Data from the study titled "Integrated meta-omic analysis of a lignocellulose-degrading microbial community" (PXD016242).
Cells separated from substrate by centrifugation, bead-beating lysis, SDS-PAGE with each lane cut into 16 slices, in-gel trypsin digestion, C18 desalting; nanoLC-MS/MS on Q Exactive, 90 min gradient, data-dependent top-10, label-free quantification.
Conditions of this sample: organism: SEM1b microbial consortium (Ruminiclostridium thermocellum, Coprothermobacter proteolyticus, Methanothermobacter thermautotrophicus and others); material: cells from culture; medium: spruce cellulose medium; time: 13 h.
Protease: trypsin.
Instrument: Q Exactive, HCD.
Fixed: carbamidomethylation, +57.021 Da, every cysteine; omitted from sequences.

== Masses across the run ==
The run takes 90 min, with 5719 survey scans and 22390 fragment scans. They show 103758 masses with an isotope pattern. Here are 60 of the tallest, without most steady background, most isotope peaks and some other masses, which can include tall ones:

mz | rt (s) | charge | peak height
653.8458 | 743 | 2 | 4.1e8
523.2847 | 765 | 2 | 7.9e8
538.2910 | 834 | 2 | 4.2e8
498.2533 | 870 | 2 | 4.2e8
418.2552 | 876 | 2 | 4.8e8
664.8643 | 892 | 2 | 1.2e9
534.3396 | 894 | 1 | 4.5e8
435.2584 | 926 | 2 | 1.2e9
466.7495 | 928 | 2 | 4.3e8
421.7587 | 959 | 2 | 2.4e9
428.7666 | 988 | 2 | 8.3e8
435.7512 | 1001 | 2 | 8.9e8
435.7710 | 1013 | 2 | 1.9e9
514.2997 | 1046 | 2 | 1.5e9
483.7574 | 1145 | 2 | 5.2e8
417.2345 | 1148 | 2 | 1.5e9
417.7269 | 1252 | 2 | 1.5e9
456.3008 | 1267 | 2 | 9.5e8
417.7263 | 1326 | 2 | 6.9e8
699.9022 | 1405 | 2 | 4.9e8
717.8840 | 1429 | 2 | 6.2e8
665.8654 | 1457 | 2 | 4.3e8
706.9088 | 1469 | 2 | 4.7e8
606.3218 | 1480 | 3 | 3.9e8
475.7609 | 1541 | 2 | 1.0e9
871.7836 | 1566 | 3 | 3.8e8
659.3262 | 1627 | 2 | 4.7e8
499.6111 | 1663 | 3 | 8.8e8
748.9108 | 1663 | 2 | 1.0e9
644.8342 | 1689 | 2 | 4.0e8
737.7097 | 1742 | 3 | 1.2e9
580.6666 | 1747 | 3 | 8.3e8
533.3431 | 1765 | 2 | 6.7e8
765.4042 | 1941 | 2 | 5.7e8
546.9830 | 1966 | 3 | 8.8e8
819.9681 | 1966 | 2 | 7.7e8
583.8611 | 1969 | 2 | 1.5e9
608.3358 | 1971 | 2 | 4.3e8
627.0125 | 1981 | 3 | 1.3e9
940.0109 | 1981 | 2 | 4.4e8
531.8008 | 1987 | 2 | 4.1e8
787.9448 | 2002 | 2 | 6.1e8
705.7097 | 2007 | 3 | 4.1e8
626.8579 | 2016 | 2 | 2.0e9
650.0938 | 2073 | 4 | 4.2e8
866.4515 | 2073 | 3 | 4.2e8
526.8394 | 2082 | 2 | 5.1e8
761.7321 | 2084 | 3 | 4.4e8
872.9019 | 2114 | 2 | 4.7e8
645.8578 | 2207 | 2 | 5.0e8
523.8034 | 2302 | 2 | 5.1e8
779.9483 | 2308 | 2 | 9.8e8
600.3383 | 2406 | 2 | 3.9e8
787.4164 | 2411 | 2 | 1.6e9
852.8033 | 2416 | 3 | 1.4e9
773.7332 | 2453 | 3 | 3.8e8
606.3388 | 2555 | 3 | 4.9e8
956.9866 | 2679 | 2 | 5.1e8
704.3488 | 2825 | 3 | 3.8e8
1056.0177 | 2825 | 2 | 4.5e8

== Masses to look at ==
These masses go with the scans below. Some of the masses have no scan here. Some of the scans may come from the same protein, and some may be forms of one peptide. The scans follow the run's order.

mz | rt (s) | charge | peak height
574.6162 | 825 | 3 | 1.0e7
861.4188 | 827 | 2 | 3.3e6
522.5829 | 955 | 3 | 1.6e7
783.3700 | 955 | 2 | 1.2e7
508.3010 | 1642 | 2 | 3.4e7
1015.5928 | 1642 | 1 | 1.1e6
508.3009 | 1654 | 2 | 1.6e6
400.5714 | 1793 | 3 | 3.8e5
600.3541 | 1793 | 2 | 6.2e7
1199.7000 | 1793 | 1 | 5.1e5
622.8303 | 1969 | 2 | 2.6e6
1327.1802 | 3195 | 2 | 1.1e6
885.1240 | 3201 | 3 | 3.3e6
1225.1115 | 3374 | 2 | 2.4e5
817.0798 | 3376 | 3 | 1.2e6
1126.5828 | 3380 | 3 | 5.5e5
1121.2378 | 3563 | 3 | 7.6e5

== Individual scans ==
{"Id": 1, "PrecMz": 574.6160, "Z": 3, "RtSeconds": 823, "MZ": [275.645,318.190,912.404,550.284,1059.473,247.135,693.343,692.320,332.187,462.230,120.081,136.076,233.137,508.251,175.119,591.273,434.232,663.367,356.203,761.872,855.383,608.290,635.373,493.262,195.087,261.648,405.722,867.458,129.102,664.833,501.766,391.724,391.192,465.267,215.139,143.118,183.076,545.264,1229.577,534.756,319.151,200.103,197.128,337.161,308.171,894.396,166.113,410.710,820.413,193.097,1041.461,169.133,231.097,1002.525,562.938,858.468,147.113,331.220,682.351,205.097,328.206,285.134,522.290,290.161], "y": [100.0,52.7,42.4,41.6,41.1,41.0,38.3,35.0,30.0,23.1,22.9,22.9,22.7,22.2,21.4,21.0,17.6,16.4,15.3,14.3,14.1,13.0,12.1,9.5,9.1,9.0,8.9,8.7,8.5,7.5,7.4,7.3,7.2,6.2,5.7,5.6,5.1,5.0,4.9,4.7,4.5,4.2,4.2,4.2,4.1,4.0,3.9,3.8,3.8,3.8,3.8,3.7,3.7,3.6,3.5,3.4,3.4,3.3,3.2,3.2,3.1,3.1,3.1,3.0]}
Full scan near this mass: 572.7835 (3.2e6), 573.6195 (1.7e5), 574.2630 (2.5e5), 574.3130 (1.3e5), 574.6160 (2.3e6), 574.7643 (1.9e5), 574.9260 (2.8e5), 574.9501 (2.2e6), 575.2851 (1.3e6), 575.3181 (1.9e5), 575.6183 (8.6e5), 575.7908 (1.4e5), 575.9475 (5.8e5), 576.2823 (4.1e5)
Sequence: RAQHGIFGYTEASER
ID confidence: 99%
Protein: cysteine-S-conjugate beta-lyase (Cthe_2800, A3DJ70, Acetivibrio thermocellus)
Assigned peaks: y1 = 175.12; y3 = 391.19; y4 = 462.23; y5 = 591.27; y6 = 692.32; y7 = 855.38; y8 = 912.40; y9 = 1059.47; y11 = 1229.58; b3 = 356.20; b4 = 493.26; b4^2 = 247.14; b5 = 550.28; b5^2 = 275.65; b6 = 663.37; b6^2 = 332.19; b7^2 = 405.72; b8 = 867.46; b8^2 = 434.23; y8-H2O = 894.40; y9-H2O = 1041.46; a3 = 328.21; a4 = 465.27; a5 = 522.29; a6 = 635.37; internal HG = 195.09; internal AQ = 200.10; internal FG = 205.10; internal TE = 231.10; internal HGI = 308.17; internal AQH = 337.16; F immonium = 120.08; Y immonium = 136.08

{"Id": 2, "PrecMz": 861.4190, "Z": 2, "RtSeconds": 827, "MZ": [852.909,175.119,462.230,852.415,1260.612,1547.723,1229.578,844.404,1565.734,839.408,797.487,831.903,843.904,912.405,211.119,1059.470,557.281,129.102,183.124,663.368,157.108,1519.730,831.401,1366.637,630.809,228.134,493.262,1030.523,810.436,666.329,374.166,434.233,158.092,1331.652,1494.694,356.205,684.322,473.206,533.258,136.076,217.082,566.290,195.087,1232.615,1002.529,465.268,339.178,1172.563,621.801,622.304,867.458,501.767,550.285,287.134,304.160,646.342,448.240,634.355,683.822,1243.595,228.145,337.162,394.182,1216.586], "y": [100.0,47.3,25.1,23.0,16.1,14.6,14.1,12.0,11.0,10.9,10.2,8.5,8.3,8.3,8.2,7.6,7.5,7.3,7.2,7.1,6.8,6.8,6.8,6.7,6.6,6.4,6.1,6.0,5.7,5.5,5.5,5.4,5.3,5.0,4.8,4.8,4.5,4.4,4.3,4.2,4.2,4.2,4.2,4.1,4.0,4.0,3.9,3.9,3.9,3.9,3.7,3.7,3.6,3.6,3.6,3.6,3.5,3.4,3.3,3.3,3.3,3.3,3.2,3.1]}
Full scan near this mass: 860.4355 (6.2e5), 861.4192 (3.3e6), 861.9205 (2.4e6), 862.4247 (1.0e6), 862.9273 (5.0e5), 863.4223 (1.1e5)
The same neutral mass as scan 1, in a different charge state and at about the same time. Shared peaks include scan 1's b6, b8, b8^2, y1, y4, y8, y9 and y11.
Sequence: RAQHGIFGYTEASER
ID confidence: 99%
Protein: cysteine-S-conjugate beta-lyase (Cthe_2800, A3DJ70, Acetivibrio thermocellus)
Assigned peaks: y1 = 175.12; y2 = 304.16; y4 = 462.23; y8 = 912.41; y9 = 1059.47; y10 = 1172.56; y11 = 1229.58; y12 = 1366.64; y12^2 = 683.82; y13 = 1494.69; y14 = 1565.73; b2 = 228.15; b3 = 356.21; b4 = 493.26; b5 = 550.29; b6 = 663.37; b7 = 810.44; b8 = 867.46; b8^2 = 434.23; b9 = 1030.52; b10^2 = 566.29; b11 = 1260.61; b11^2 = 630.81; b12 = 1331.65; b12^2 = 666.33; b14 = 1547.72; y1-H2O = 157.11; y1-NH3 = 158.09; y2-NH3 = 287.13; y3-NH3 = 374.17; b2-NH3 = 211.12; b3-NH3 = 339.18; b5-NH3 = 533.26; b6-NH3 = 646.34; b10-H2O^2 = 557.28; b11-NH3 = 1243.60; b11-H2O^2 = 621.80; a4 = 465.27; a9 = 1002.53; a11 = 1232.62; a14 = 1519.73; parent-H2O^2 = 852.42; parent-NH3^2 = 852.91; internal HG = 195.09; internal SE = 217.08; internal AQH = 337.16; internal AQHG = 394.18; Y immonium = 136.08; b11-H2O^2 13C = 622.30; y12^2 13C = 684.32

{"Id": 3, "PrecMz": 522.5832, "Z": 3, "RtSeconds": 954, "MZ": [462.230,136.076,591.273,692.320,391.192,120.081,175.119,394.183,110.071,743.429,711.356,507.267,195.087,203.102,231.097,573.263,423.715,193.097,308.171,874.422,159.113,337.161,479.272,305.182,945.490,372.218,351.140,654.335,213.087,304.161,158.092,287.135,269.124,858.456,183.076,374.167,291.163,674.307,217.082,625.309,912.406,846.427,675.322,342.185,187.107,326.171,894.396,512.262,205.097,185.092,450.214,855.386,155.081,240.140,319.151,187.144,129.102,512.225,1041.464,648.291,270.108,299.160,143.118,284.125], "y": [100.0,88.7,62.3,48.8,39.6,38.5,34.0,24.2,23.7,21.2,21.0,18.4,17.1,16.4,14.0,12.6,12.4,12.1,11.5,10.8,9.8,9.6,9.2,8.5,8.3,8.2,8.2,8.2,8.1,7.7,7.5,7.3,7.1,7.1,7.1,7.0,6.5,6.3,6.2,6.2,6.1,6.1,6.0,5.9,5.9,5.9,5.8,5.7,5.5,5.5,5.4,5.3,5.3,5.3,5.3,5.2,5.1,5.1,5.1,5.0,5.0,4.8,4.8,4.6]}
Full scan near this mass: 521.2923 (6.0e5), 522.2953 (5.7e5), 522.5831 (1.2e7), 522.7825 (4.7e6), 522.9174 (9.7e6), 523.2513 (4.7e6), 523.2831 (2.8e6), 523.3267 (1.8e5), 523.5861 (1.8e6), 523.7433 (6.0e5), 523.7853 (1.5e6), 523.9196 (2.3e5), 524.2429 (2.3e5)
Relative to scan 2, the neutral mass is about 156.10 Da lighter. The peaks in common include scan 2's y1, y2, y4 and y8. Moved by the same mass: that scan's b4 to 337.16 (b3 here), b5 to 394.18 (b4 here), b6 to 507.27 (b5 here), b7 to 654.34 (b6 here), b8 to 711.36 (b7 here).
Sequence: AQHGIFGYTEASER
ID confidence: 99%
Protein: cysteine-S-conjugate beta-lyase (Cthe_2800, A3DJ70, Acetivibrio thermocellus)
Assigned peaks: y1 = 175.12; y2 = 304.16; y3 = 391.19; y4 = 462.23; y5 = 591.27; y6 = 692.32; y7 = 855.39; y8 = 912.41; b3 = 337.16; b4 = 394.18; b5 = 507.27; b6 = 654.34; b7 = 711.36; b8 = 874.42; y1-NH3 = 158.09; y2-NH3 = 287.14; y3-NH3 = 374.17; y5-H2O = 573.26; y6-H2O = 674.31; y8-H2O = 894.40; y9-H2O = 1041.46; b2-NH3 = 183.08; b3-H2O = 319.15; a5 = 479.27; a8 = 846.43; internal HG = 195.09; internal TE-CO = 203.10; internal FG = 205.10; internal TE-H2O = 213.09; internal SE = 217.08; internal TE = 231.10; internal HGI = 308.17; H immonium = 110.07; F immonium = 120.08; Y immonium = 136.08

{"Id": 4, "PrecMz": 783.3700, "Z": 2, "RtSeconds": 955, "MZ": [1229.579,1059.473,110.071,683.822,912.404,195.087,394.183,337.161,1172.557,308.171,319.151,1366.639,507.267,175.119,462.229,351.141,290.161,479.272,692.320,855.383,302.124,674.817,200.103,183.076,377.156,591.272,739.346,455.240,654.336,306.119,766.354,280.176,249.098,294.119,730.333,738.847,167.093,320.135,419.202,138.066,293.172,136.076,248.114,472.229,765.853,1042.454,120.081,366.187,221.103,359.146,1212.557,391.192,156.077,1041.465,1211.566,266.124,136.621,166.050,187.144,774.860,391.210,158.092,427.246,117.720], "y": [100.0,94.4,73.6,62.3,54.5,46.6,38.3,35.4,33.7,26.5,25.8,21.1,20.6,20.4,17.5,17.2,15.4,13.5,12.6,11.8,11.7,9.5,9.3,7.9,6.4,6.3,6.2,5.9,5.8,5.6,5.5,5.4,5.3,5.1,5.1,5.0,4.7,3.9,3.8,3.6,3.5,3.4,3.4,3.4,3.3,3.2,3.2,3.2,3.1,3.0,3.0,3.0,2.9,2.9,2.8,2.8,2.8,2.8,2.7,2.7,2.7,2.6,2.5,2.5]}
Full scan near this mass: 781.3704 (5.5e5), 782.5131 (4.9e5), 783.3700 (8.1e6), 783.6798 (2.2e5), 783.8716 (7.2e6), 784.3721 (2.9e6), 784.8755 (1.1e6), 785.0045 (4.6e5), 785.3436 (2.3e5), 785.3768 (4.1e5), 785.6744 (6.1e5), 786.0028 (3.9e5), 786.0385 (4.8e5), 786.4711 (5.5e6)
The same neutral mass as scan 3, at another charge and at about the same time. The peaks in common include that scan's b6, y1, y3, y4, y5, y6, y7 and y8.
Sequence: AQHGIFGYTEASER
ID confidence: 99%
Protein: cysteine-S-conjugate beta-lyase (Cthe_2800, A3DJ70, Acetivibrio thermocellus)
Assigned peaks: y1 = 175.12; y3 = 391.19; y4 = 462.23; y5 = 591.27; y6 = 692.32; y7 = 855.38; y8 = 912.40; y9 = 1059.47; y10 = 1172.56; y11 = 1229.58; y12 = 1366.64; y12^2 = 683.82; b2 = 200.10; b3 = 337.16; b4 = 394.18; b5 = 507.27; b6 = 654.34; y1-NH3 = 158.09; y9-H2O = 1041.47; y9-NH3 = 1042.45; y11-H2O = 1211.57; y11-NH3 = 1212.56; y12-H2O^2 = 674.82; y13-H2O^2 = 738.85; b2-NH3 = 183.08; b3-H2O = 319.15; b3-NH3 = 320.14; b4-NH3 = 377.16; a4 = 366.19; a5 = 479.27; parent-NH3^2 = 774.86; internal HG-CO = 167.09; internal HG = 195.09; internal QH = 266.12; internal HGI = 308.17; internal HGIF = 455.24; H immonium = 110.07; F immonium = 120.08; Y immonium = 136.08; y13-H2O^2 13C = 739.35

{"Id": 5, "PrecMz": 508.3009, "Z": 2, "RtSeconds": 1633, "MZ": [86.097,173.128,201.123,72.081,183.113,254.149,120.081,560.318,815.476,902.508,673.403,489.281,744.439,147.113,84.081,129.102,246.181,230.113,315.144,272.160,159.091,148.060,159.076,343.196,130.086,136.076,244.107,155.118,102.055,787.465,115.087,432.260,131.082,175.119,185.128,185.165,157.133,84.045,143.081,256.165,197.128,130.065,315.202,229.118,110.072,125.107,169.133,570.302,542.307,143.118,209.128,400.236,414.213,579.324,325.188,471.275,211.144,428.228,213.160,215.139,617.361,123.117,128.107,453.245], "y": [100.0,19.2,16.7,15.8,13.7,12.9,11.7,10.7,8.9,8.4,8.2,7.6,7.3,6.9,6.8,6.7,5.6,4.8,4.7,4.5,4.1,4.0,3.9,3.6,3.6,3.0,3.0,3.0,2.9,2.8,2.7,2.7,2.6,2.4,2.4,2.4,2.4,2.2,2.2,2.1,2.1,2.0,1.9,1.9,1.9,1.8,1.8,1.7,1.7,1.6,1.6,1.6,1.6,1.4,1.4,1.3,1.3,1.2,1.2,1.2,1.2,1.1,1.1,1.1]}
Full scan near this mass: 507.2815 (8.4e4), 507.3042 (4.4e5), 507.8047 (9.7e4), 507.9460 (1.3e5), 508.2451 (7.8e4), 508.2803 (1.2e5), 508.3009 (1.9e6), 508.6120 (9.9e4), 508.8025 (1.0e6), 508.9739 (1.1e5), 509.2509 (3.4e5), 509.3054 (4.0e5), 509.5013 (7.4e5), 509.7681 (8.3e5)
Sequence: LSAALAGWVK
ID confidence: 99%
Protein: cysteine-S-conjugate beta-lyase (Cthe_2800, A3DJ70, Acetivibrio thermocellus)
Assigned peaks: y1 = 147.11; y2 = 246.18; y3 = 432.26; y4 = 489.28; y5 = 560.32; y6 = 673.40; y7 = 744.44; y8 = 815.48; y9 = 902.51; b2 = 201.12; b3 = 272.16; b4 = 343.20; y1-H2O = 129.10; y1-NH3 = 130.09; b2-H2O = 183.11; b3-H2O = 254.15; b4-H2O = 325.19; a2 = 173.13; a4 = 315.20; internal AA-CO = 115.09; internal SA-CO = 131.08; internal AA = 143.08; internal AL-CO = 157.13; internal SA = 159.08; internal AL = 185.13; internal SAA = 230.11; internal GW = 244.11; internal AAL = 256.17; internal AGW = 315.14; internal AGWV = 414.21; internal LAGW = 428.23; V immonium = 72.08; K-NH3 immonium = 84.08; L/I immonium = 86.10; W immonium = 159.09

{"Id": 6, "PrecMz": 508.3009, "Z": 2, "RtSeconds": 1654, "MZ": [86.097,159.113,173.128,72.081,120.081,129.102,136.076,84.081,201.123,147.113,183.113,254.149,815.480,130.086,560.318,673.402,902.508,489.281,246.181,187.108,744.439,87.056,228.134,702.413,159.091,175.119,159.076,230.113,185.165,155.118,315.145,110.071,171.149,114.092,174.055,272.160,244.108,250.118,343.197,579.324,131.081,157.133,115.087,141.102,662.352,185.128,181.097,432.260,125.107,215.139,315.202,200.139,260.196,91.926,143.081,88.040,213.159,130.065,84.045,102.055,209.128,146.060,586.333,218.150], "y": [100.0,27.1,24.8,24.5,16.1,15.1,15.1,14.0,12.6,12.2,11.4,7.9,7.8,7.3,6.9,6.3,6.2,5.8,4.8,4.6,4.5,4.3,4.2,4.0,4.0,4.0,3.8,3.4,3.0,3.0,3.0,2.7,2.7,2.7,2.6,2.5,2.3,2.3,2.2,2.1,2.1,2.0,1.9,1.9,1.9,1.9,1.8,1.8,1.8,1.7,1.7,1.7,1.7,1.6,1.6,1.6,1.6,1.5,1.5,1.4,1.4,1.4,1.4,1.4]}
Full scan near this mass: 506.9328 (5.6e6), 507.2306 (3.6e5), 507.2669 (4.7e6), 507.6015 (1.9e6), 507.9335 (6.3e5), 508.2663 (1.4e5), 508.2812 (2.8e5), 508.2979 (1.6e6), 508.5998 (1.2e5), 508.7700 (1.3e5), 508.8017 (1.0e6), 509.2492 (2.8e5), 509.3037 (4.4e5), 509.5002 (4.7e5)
The same precursor as scan 5 and at about the same time. Shared peaks include scan 5's y2, y3, y4, y5, y6, y7, y8 and y9.
Sequence: LSAALAGWVK
ID confidence: 99%
Protein: cysteine-S-conjugate beta-lyase (Cthe_2800, A3DJ70, Acetivibrio thermocellus)
Assigned peaks: y1 = 147.11; y2 = 246.18; y3 = 432.26; y4 = 489.28; y5 = 560.32; y6 = 673.40; y7 = 744.44; y8 = 815.48; y9 = 902.51; b2 = 201.12; b3 = 272.16; b4 = 343.20; y1-H2O = 129.10; y1-NH3 = 130.09; b2-H2O = 183.11; b3-H2O = 254.15; a2 = 173.13; a4 = 315.20; internal AA-CO = 115.09; internal SA-CO = 131.08; internal AA = 143.08; internal AL-CO = 157.13; internal SA = 159.08; internal AL = 185.13; internal SAA = 230.11; internal GW = 244.11; internal AGW = 315.15; V immonium = 72.08; K-NH3 immonium = 84.08; L/I immonium = 86.10; W immonium = 159.09

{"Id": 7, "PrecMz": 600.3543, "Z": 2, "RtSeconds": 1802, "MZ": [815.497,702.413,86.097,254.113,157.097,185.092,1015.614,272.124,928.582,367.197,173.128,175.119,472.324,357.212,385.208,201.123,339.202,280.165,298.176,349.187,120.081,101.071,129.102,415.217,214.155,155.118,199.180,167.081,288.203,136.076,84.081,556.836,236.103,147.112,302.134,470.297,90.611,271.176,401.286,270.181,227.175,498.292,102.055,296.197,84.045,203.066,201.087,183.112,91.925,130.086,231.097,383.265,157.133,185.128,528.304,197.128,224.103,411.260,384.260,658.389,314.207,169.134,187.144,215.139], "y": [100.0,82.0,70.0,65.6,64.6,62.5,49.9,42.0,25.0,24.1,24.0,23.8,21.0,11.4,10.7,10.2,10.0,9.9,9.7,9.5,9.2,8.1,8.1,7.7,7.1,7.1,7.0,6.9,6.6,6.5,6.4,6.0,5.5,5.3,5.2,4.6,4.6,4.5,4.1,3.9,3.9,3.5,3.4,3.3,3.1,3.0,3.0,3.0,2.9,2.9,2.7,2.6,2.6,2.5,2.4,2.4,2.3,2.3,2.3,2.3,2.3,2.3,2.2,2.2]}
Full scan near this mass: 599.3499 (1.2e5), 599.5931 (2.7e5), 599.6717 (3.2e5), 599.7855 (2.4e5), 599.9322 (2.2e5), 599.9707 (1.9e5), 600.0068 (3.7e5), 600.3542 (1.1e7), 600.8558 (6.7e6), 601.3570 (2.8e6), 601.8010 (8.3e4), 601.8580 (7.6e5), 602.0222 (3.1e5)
Sequence: SPSIITEAIIR
ID confidence: 99%
Protein: cysteine-S-conjugate beta-lyase (Cthe_2800, A3DJ70, Acetivibrio thermocellus)
Assigned peaks: y1 = 175.12; y2 = 288.20; y3 = 401.29; y4 = 472.32; y6 = 702.41; y7 = 815.50; y8 = 928.58; y9 = 1015.61; y10^2 = 556.84; b2 = 185.09; b3 = 272.12; b4 = 385.21; b5 = 498.29; y2-NH3 = 271.18; y3-NH3 = 384.26; b2-H2O = 167.08; b3-H2O = 254.11; b4-H2O = 367.20; a2 = 157.10; a4 = 357.21; a5 = 470.30; internal AI-CO = 157.13; internal SI-CO = 173.13; internal SI-H2O = 183.11; internal AI = 185.13; internal IT-CO = 187.14; internal IT-H2O = 197.13; internal II-CO = 199.18; internal EA = 201.09; internal SI = 201.12; internal IT = 215.14; internal II = 227.18; internal TE = 231.10; internal PSI-H2O = 280.17; internal SII-H2O = 296.20; internal PSI = 298.18; internal TEA = 302.13; internal SII = 314.21; internal PSII = 411.26; internal ITEA = 415.22; E-H2O immonium = 84.05; L/I immonium = 86.10; E immonium = 102.06

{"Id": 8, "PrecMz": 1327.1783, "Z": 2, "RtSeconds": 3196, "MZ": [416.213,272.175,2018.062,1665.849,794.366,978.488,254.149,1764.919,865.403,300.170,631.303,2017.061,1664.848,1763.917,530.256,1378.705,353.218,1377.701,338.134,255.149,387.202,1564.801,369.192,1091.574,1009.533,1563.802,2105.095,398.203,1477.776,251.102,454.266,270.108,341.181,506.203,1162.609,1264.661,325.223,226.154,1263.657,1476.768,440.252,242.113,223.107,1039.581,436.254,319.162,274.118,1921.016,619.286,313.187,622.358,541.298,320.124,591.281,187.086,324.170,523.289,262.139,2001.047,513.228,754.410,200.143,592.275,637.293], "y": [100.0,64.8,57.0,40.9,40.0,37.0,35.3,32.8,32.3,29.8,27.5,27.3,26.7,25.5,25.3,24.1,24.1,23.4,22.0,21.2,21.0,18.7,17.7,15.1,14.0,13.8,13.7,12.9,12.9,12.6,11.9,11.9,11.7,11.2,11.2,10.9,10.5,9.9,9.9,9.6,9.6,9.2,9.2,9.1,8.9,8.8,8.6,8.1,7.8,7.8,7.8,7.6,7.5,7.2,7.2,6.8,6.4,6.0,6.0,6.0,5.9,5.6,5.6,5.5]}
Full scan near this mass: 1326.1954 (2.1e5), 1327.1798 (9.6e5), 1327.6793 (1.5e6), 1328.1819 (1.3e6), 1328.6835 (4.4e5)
Sequence: WISYSPGVVTSVNTAILAYTNPGDK
ID confidence: 99%
Protein: cysteine-S-conjugate beta-lyase (Cthe_2800, A3DJ70, Acetivibrio thermocellus)
Assigned peaks: y2 = 262.14; y3 = 319.16; y4 = 416.21; y5 = 530.26; y6 = 631.30; y7 = 794.37; y8 = 865.40; y9 = 978.49; y10 = 1091.57; y11 = 1162.61; y12 = 1263.66; y13 = 1377.70; y14 = 1476.77; y15 = 1563.80; y16 = 1664.85; y17 = 1763.92; y20 = 2017.06; b2 = 300.17; b3 = 387.20; b5 = 637.29; y4-H2O = 398.20; y5-NH3 = 513.23; b3-H2O = 369.19; b5-H2O = 619.29; a2 = 272.18; internal SY-CO = 223.11; internal SPG = 242.11; internal SY = 251.10; internal PGV = 254.15; internal PGD = 270.11; internal SYS-H2O = 320.12; internal SYS = 338.13; internal SPGV = 341.18; internal PGVV = 353.22; internal PGVVT = 454.27; internal PGVVTS = 541.30; y12 13C = 1264.66; y13 13C = 1378.71; y14 13C = 1477.78; y15 13C = 1564.80; y16 13C = 1665.85; y17 13C = 1764.92; y20 13C = 2018.06

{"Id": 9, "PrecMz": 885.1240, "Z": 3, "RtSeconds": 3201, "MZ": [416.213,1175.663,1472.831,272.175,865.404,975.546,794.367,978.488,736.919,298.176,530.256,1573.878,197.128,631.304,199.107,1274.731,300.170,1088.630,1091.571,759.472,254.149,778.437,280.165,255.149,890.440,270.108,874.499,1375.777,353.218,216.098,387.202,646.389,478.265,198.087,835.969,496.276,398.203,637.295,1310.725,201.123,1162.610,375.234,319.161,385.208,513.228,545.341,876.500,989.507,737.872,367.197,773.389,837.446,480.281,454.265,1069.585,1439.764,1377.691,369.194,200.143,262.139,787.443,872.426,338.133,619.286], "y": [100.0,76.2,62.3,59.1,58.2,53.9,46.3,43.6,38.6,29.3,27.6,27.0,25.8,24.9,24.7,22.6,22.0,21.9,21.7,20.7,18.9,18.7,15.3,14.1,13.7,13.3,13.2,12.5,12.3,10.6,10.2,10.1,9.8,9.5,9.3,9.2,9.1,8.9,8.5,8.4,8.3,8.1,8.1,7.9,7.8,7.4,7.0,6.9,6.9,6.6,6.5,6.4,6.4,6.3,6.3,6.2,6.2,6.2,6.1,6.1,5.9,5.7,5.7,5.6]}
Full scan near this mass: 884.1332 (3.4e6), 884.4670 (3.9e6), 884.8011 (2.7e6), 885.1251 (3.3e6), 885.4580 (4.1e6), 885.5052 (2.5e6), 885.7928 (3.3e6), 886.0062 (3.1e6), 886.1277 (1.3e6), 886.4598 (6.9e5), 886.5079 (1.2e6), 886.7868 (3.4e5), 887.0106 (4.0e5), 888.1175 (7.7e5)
The same neutral mass as scan 8, in a different charge state and at about the same time. The peaks in common include that scan's y5, y6, y7, y8, y9, y10, y11 and y13.
Sequence: WISYSPGVVTSVNTAILAYTNPGDK
ID confidence: 99%
Protein: cysteine-S-conjugate beta-lyase (Cthe_2800, A3DJ70, Acetivibrio thermocellus)
Assigned peaks: y2 = 262.14; y3 = 319.16; y4 = 416.21; y5 = 530.26; y6 = 631.30; y7 = 794.37; y8 = 865.40; y9 = 978.49; y10 = 1091.57; y11 = 1162.61; y13 = 1377.69; b2 = 300.17; b3 = 387.20; b5 = 637.30; b8 = 890.44; b9 = 989.51; y4-H2O = 398.20; y5-NH3 = 513.23; b3-H2O = 369.19; b5-H2O = 619.29; b8-H2O = 872.43; a2 = 272.18; internal NT-H2O = 198.09; internal IS = 201.12; internal NT = 216.10; internal PGV = 254.15; internal PGD = 270.11; internal SYS = 338.13; internal PGVV = 353.22; internal PGVVT = 454.27
Likely interfering peptide: VPTPTVSITDLTAVLSR (2+), giving b2 = 197.13; b3 = 298.18; y3 = 375.23; b5 = 496.28; y5 = 545.34; y6 = 646.39; y7 = 759.47; y8 = 874.50; y9 = 975.55; y10 = 1088.63; y11 = 1175.66; y12 = 1274.73; y13 = 1375.78; y14 = 1472.83; y15 = 1573.88

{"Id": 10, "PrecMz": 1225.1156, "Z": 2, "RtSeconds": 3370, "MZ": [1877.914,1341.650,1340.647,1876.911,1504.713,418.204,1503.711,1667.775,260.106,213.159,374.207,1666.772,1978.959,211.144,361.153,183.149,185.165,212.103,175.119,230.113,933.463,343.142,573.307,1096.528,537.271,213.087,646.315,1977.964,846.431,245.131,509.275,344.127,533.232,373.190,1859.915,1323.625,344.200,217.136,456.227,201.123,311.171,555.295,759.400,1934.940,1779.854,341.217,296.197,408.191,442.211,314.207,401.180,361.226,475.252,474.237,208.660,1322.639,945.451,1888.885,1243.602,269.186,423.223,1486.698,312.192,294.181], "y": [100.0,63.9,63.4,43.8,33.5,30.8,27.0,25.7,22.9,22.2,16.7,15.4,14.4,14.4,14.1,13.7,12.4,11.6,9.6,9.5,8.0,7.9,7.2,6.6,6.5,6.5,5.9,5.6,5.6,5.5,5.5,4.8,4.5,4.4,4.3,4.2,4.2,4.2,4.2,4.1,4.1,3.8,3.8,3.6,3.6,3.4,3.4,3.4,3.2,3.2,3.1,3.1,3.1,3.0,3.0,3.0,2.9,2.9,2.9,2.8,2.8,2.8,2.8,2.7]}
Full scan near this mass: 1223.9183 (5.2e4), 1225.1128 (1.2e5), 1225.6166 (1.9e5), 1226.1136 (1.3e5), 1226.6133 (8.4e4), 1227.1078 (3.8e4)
Sequence: VLMQTPIYYPFYSSILDNER
ID confidence: 99%
Protein: cysteine-S-conjugate beta-lyase (Cthe_2800, A3DJ70, Acetivibrio thermocellus)
Assigned peaks: y1 = 175.12; y3 = 418.20; y4 = 533.23; y5 = 646.32; y6 = 759.40; y7 = 846.43; y8 = 933.46; y9 = 1096.53; y10 = 1243.60; y11 = 1340.65; y12 = 1503.71; y13 = 1666.77; y14 = 1779.85; y15 = 1876.91; y16 = 1977.96; b2 = 213.16; b3 = 344.20; b5 = 573.31; y3-NH3 = 401.18; y11-H2O = 1322.64; y11-NH3 = 1323.63; b5-H2O = 555.30; a2 = 185.17; internal PI-CO = 183.15; internal SI = 201.12; internal PI = 211.14; internal QT-H2O = 212.10; internal LM-CO = 217.14; internal QT = 230.11; internal LM = 245.13; internal MQ = 260.11; internal TPI-H2O = 294.18; internal SIL-H2O = 296.20; internal TPI = 312.19; internal SIL = 314.21; internal MQT-H2O = 343.14; internal MQT = 361.15; internal LMQ = 373.19; internal PIY = 374.21; internal YPF = 408.19; internal LMQT = 474.24; internal TPIY = 475.25; internal PIYY = 537.27; y11 13C = 1341.65; y12 13C = 1504.71; y13 13C = 1667.78

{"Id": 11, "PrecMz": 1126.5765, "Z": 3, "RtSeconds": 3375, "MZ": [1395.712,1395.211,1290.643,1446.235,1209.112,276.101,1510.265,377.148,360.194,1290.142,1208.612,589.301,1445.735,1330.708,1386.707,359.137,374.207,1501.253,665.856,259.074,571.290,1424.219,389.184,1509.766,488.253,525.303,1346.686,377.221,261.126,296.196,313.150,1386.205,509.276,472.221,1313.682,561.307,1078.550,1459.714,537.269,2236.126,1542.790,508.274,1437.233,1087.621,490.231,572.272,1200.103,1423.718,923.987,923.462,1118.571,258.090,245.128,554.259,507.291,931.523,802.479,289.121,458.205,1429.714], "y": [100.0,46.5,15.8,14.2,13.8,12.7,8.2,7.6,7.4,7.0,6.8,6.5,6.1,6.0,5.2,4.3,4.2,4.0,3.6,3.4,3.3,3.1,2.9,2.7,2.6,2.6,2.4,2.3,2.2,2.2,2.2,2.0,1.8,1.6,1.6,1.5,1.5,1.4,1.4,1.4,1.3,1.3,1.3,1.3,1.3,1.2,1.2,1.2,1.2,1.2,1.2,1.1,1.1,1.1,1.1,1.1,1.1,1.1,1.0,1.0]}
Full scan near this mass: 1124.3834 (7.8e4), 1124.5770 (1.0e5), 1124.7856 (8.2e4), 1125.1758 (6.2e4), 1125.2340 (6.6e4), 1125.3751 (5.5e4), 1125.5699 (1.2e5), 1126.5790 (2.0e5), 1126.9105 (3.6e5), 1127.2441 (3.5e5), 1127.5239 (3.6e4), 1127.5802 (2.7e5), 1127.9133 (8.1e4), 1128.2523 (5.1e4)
Sequence: VLM[Oxidation]QTPIYYPFYSSILDNERELVTNSLR
ID confidence: 90%
Protein: cysteine-S-conjugate beta-lyase (Cthe_2800, A3DJ70, Acetivibrio thermocellus)
Assigned peaks: y7 = 802.48; y8 = 931.52; y9 = 1087.62; y11 = 1330.71; y11^2 = 665.86; y12 = 1445.74; y18^2 = 1078.55; y20^2 = 1208.61; y21^2 = 1290.14; y22^2 = 1346.69; y23^2 = 1395.21; y25^2 = 1509.77; b3 = 360.19; b4 = 488.25; b5 = 589.30; y11-NH3 = 1313.68; y19-NH3 = 2236.13; y19-NH3^2 = 1118.57; y20-NH3^2 = 1200.10; y23-NH3^2 = 1386.71; y24-NH3^2 = 1437.23; y25-NH3^2 = 1501.25; b3-CH4SO = 296.20; b5-CH4SO = 525.30; b5-H2O = 571.29; b5-NH3 = 572.27; a5 = 561.31; internal M[Oxidation]QT-H2O = 359.14; internal PIY = 374.21; internal M[Oxidation]QT = 377.15; internal LM[Oxidation]Q = 389.18; internal LM[Oxidation]QT = 490.23; internal PIYY = 537.27; y20^2 13C = 1209.11; y21^2 13C = 1290.64; y23^2 13C = 1395.71; y25^2 13C = 1510.27

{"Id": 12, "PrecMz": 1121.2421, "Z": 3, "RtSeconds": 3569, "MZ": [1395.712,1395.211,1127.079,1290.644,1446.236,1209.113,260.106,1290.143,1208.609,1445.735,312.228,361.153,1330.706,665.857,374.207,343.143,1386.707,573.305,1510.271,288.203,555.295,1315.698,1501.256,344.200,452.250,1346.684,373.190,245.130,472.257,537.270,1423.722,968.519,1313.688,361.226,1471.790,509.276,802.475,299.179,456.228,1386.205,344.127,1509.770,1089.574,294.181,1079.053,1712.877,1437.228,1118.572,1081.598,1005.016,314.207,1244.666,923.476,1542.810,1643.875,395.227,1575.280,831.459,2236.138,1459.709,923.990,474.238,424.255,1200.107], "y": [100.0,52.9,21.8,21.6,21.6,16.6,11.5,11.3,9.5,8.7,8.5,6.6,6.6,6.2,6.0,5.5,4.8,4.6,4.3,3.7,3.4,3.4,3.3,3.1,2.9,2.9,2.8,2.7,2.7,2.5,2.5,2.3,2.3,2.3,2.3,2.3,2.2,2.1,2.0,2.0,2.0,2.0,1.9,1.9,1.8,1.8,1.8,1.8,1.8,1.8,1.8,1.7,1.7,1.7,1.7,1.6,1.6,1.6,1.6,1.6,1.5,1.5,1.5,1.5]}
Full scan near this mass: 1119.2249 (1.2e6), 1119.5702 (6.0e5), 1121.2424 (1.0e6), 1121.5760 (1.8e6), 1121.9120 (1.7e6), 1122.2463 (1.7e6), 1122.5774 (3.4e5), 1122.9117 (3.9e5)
Against scan 11, the neutral mass is about 16.00 Da lighter. The peaks in common include that scan's y11, y11^2, y12, y20^2, y21^2, y22^2, y23^2 and y25^2. Moved by the same mass: scan 11's b3 to 344.20, b4 to 472.26, b5 to 573.31.
Sequence: VLMQTPIYYPFYSSILDNERELVTNSLR
ID confidence: 99%
Protein: cysteine-S-conjugate beta-lyase (Cthe_2800, A3DJ70, Acetivibrio thermocellus)
Assigned peaks: y2 = 288.20; y7 = 802.48; y11 = 1330.71; y11^2 = 665.86; y12 = 1445.74; y17^2 = 1005.02; y19^2 = 1127.08; y20^2 = 1208.61; y21^2 = 1290.14; y22^2 = 1346.68; y23^2 = 1395.21; y25^2 = 1509.77; y26^2 = 1575.28; b3 = 344.20; b4 = 472.26; b5 = 573.31; b23^2 = 1386.71; b24^2 = 1437.23; y11-NH3 = 1313.69; y19-NH3 = 2236.14; y19-NH3^2 = 1118.57; y20-NH3^2 = 1200.11; y23-H2O^2 = 1386.21; y25-NH3^2 = 1501.26; b5-H2O = 555.30; internal SIL = 314.21; internal MQT-H2O = 343.14; internal MQT = 361.15; internal LMQ = 373.19; internal PIY = 374.21; internal LMQT = 474.24; internal PIYY = 537.27; y20^2 13C = 1209.11; y21^2 13C = 1290.64; y23^2 13C = 1395.71; y25^2 13C = 1510.27

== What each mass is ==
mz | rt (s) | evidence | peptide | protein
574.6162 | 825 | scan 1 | RAQHGIFGYTEASER | cysteine-S-conjugate beta-lyase (A3DJ70)
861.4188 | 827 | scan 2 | RAQHGIFGYTEASER | cysteine-S-conjugate beta-lyase (A3DJ70)
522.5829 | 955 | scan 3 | AQHGIFGYTEASER | cysteine-S-conjugate beta-lyase (A3DJ70)
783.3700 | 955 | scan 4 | AQHGIFGYTEASER | cysteine-S-conjugate beta-lyase (A3DJ70)
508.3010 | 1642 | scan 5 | LSAALAGWVK | cysteine-S-conjugate beta-lyase (A3DJ70)
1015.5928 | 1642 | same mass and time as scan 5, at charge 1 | LSAALAGWVK | cysteine-S-conjugate beta-lyase (A3DJ70)
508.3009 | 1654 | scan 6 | LSAALAGWVK | cysteine-S-conjugate beta-lyase (A3DJ70)
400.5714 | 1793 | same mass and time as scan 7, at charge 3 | SPSIITEAIIR | cysteine-S-conjugate beta-lyase (A3DJ70)
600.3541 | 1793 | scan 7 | SPSIITEAIIR | cysteine-S-conjugate beta-lyase (A3DJ70)
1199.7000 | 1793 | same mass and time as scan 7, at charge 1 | SPSIITEAIIR | cysteine-S-conjugate beta-lyase (A3DJ70)
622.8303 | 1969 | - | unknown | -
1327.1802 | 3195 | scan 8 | WISYSPGVVTSVNTAILAYTNPGDK | cysteine-S-conjugate beta-lyase (A3DJ70)
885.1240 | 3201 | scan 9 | WISYSPGVVTSVNTAILAYTNPGDK | cysteine-S-conjugate beta-lyase (A3DJ70)
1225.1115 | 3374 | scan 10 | VLMQTPIYYPFYSSILDNER | cysteine-S-conjugate beta-lyase (A3DJ70)
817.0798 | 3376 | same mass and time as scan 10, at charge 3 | VLMQTPIYYPFYSSILDNER | cysteine-S-conjugate beta-lyase (A3DJ70)
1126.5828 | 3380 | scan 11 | VLM[Oxidation]QTPIYYPFYSSILDNERELVTNSLR | cysteine-S-conjugate beta-lyase (A3DJ70)
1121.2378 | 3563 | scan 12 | VLMQTPIYYPFYSSILDNERELVTNSLR | cysteine-S-conjugate beta-lyase (A3DJ70)

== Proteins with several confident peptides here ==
- Scans 1, 2, 3, 4, 5, 6, 7, 8, 9, 10, 11 and 12: 7 peptides of cysteine-S-conjugate beta-lyase (Cthe_2800, A3DJ70, Acetivibrio thermocellus). These scans cover residues 43-78 and 89-141 of its 393 residues.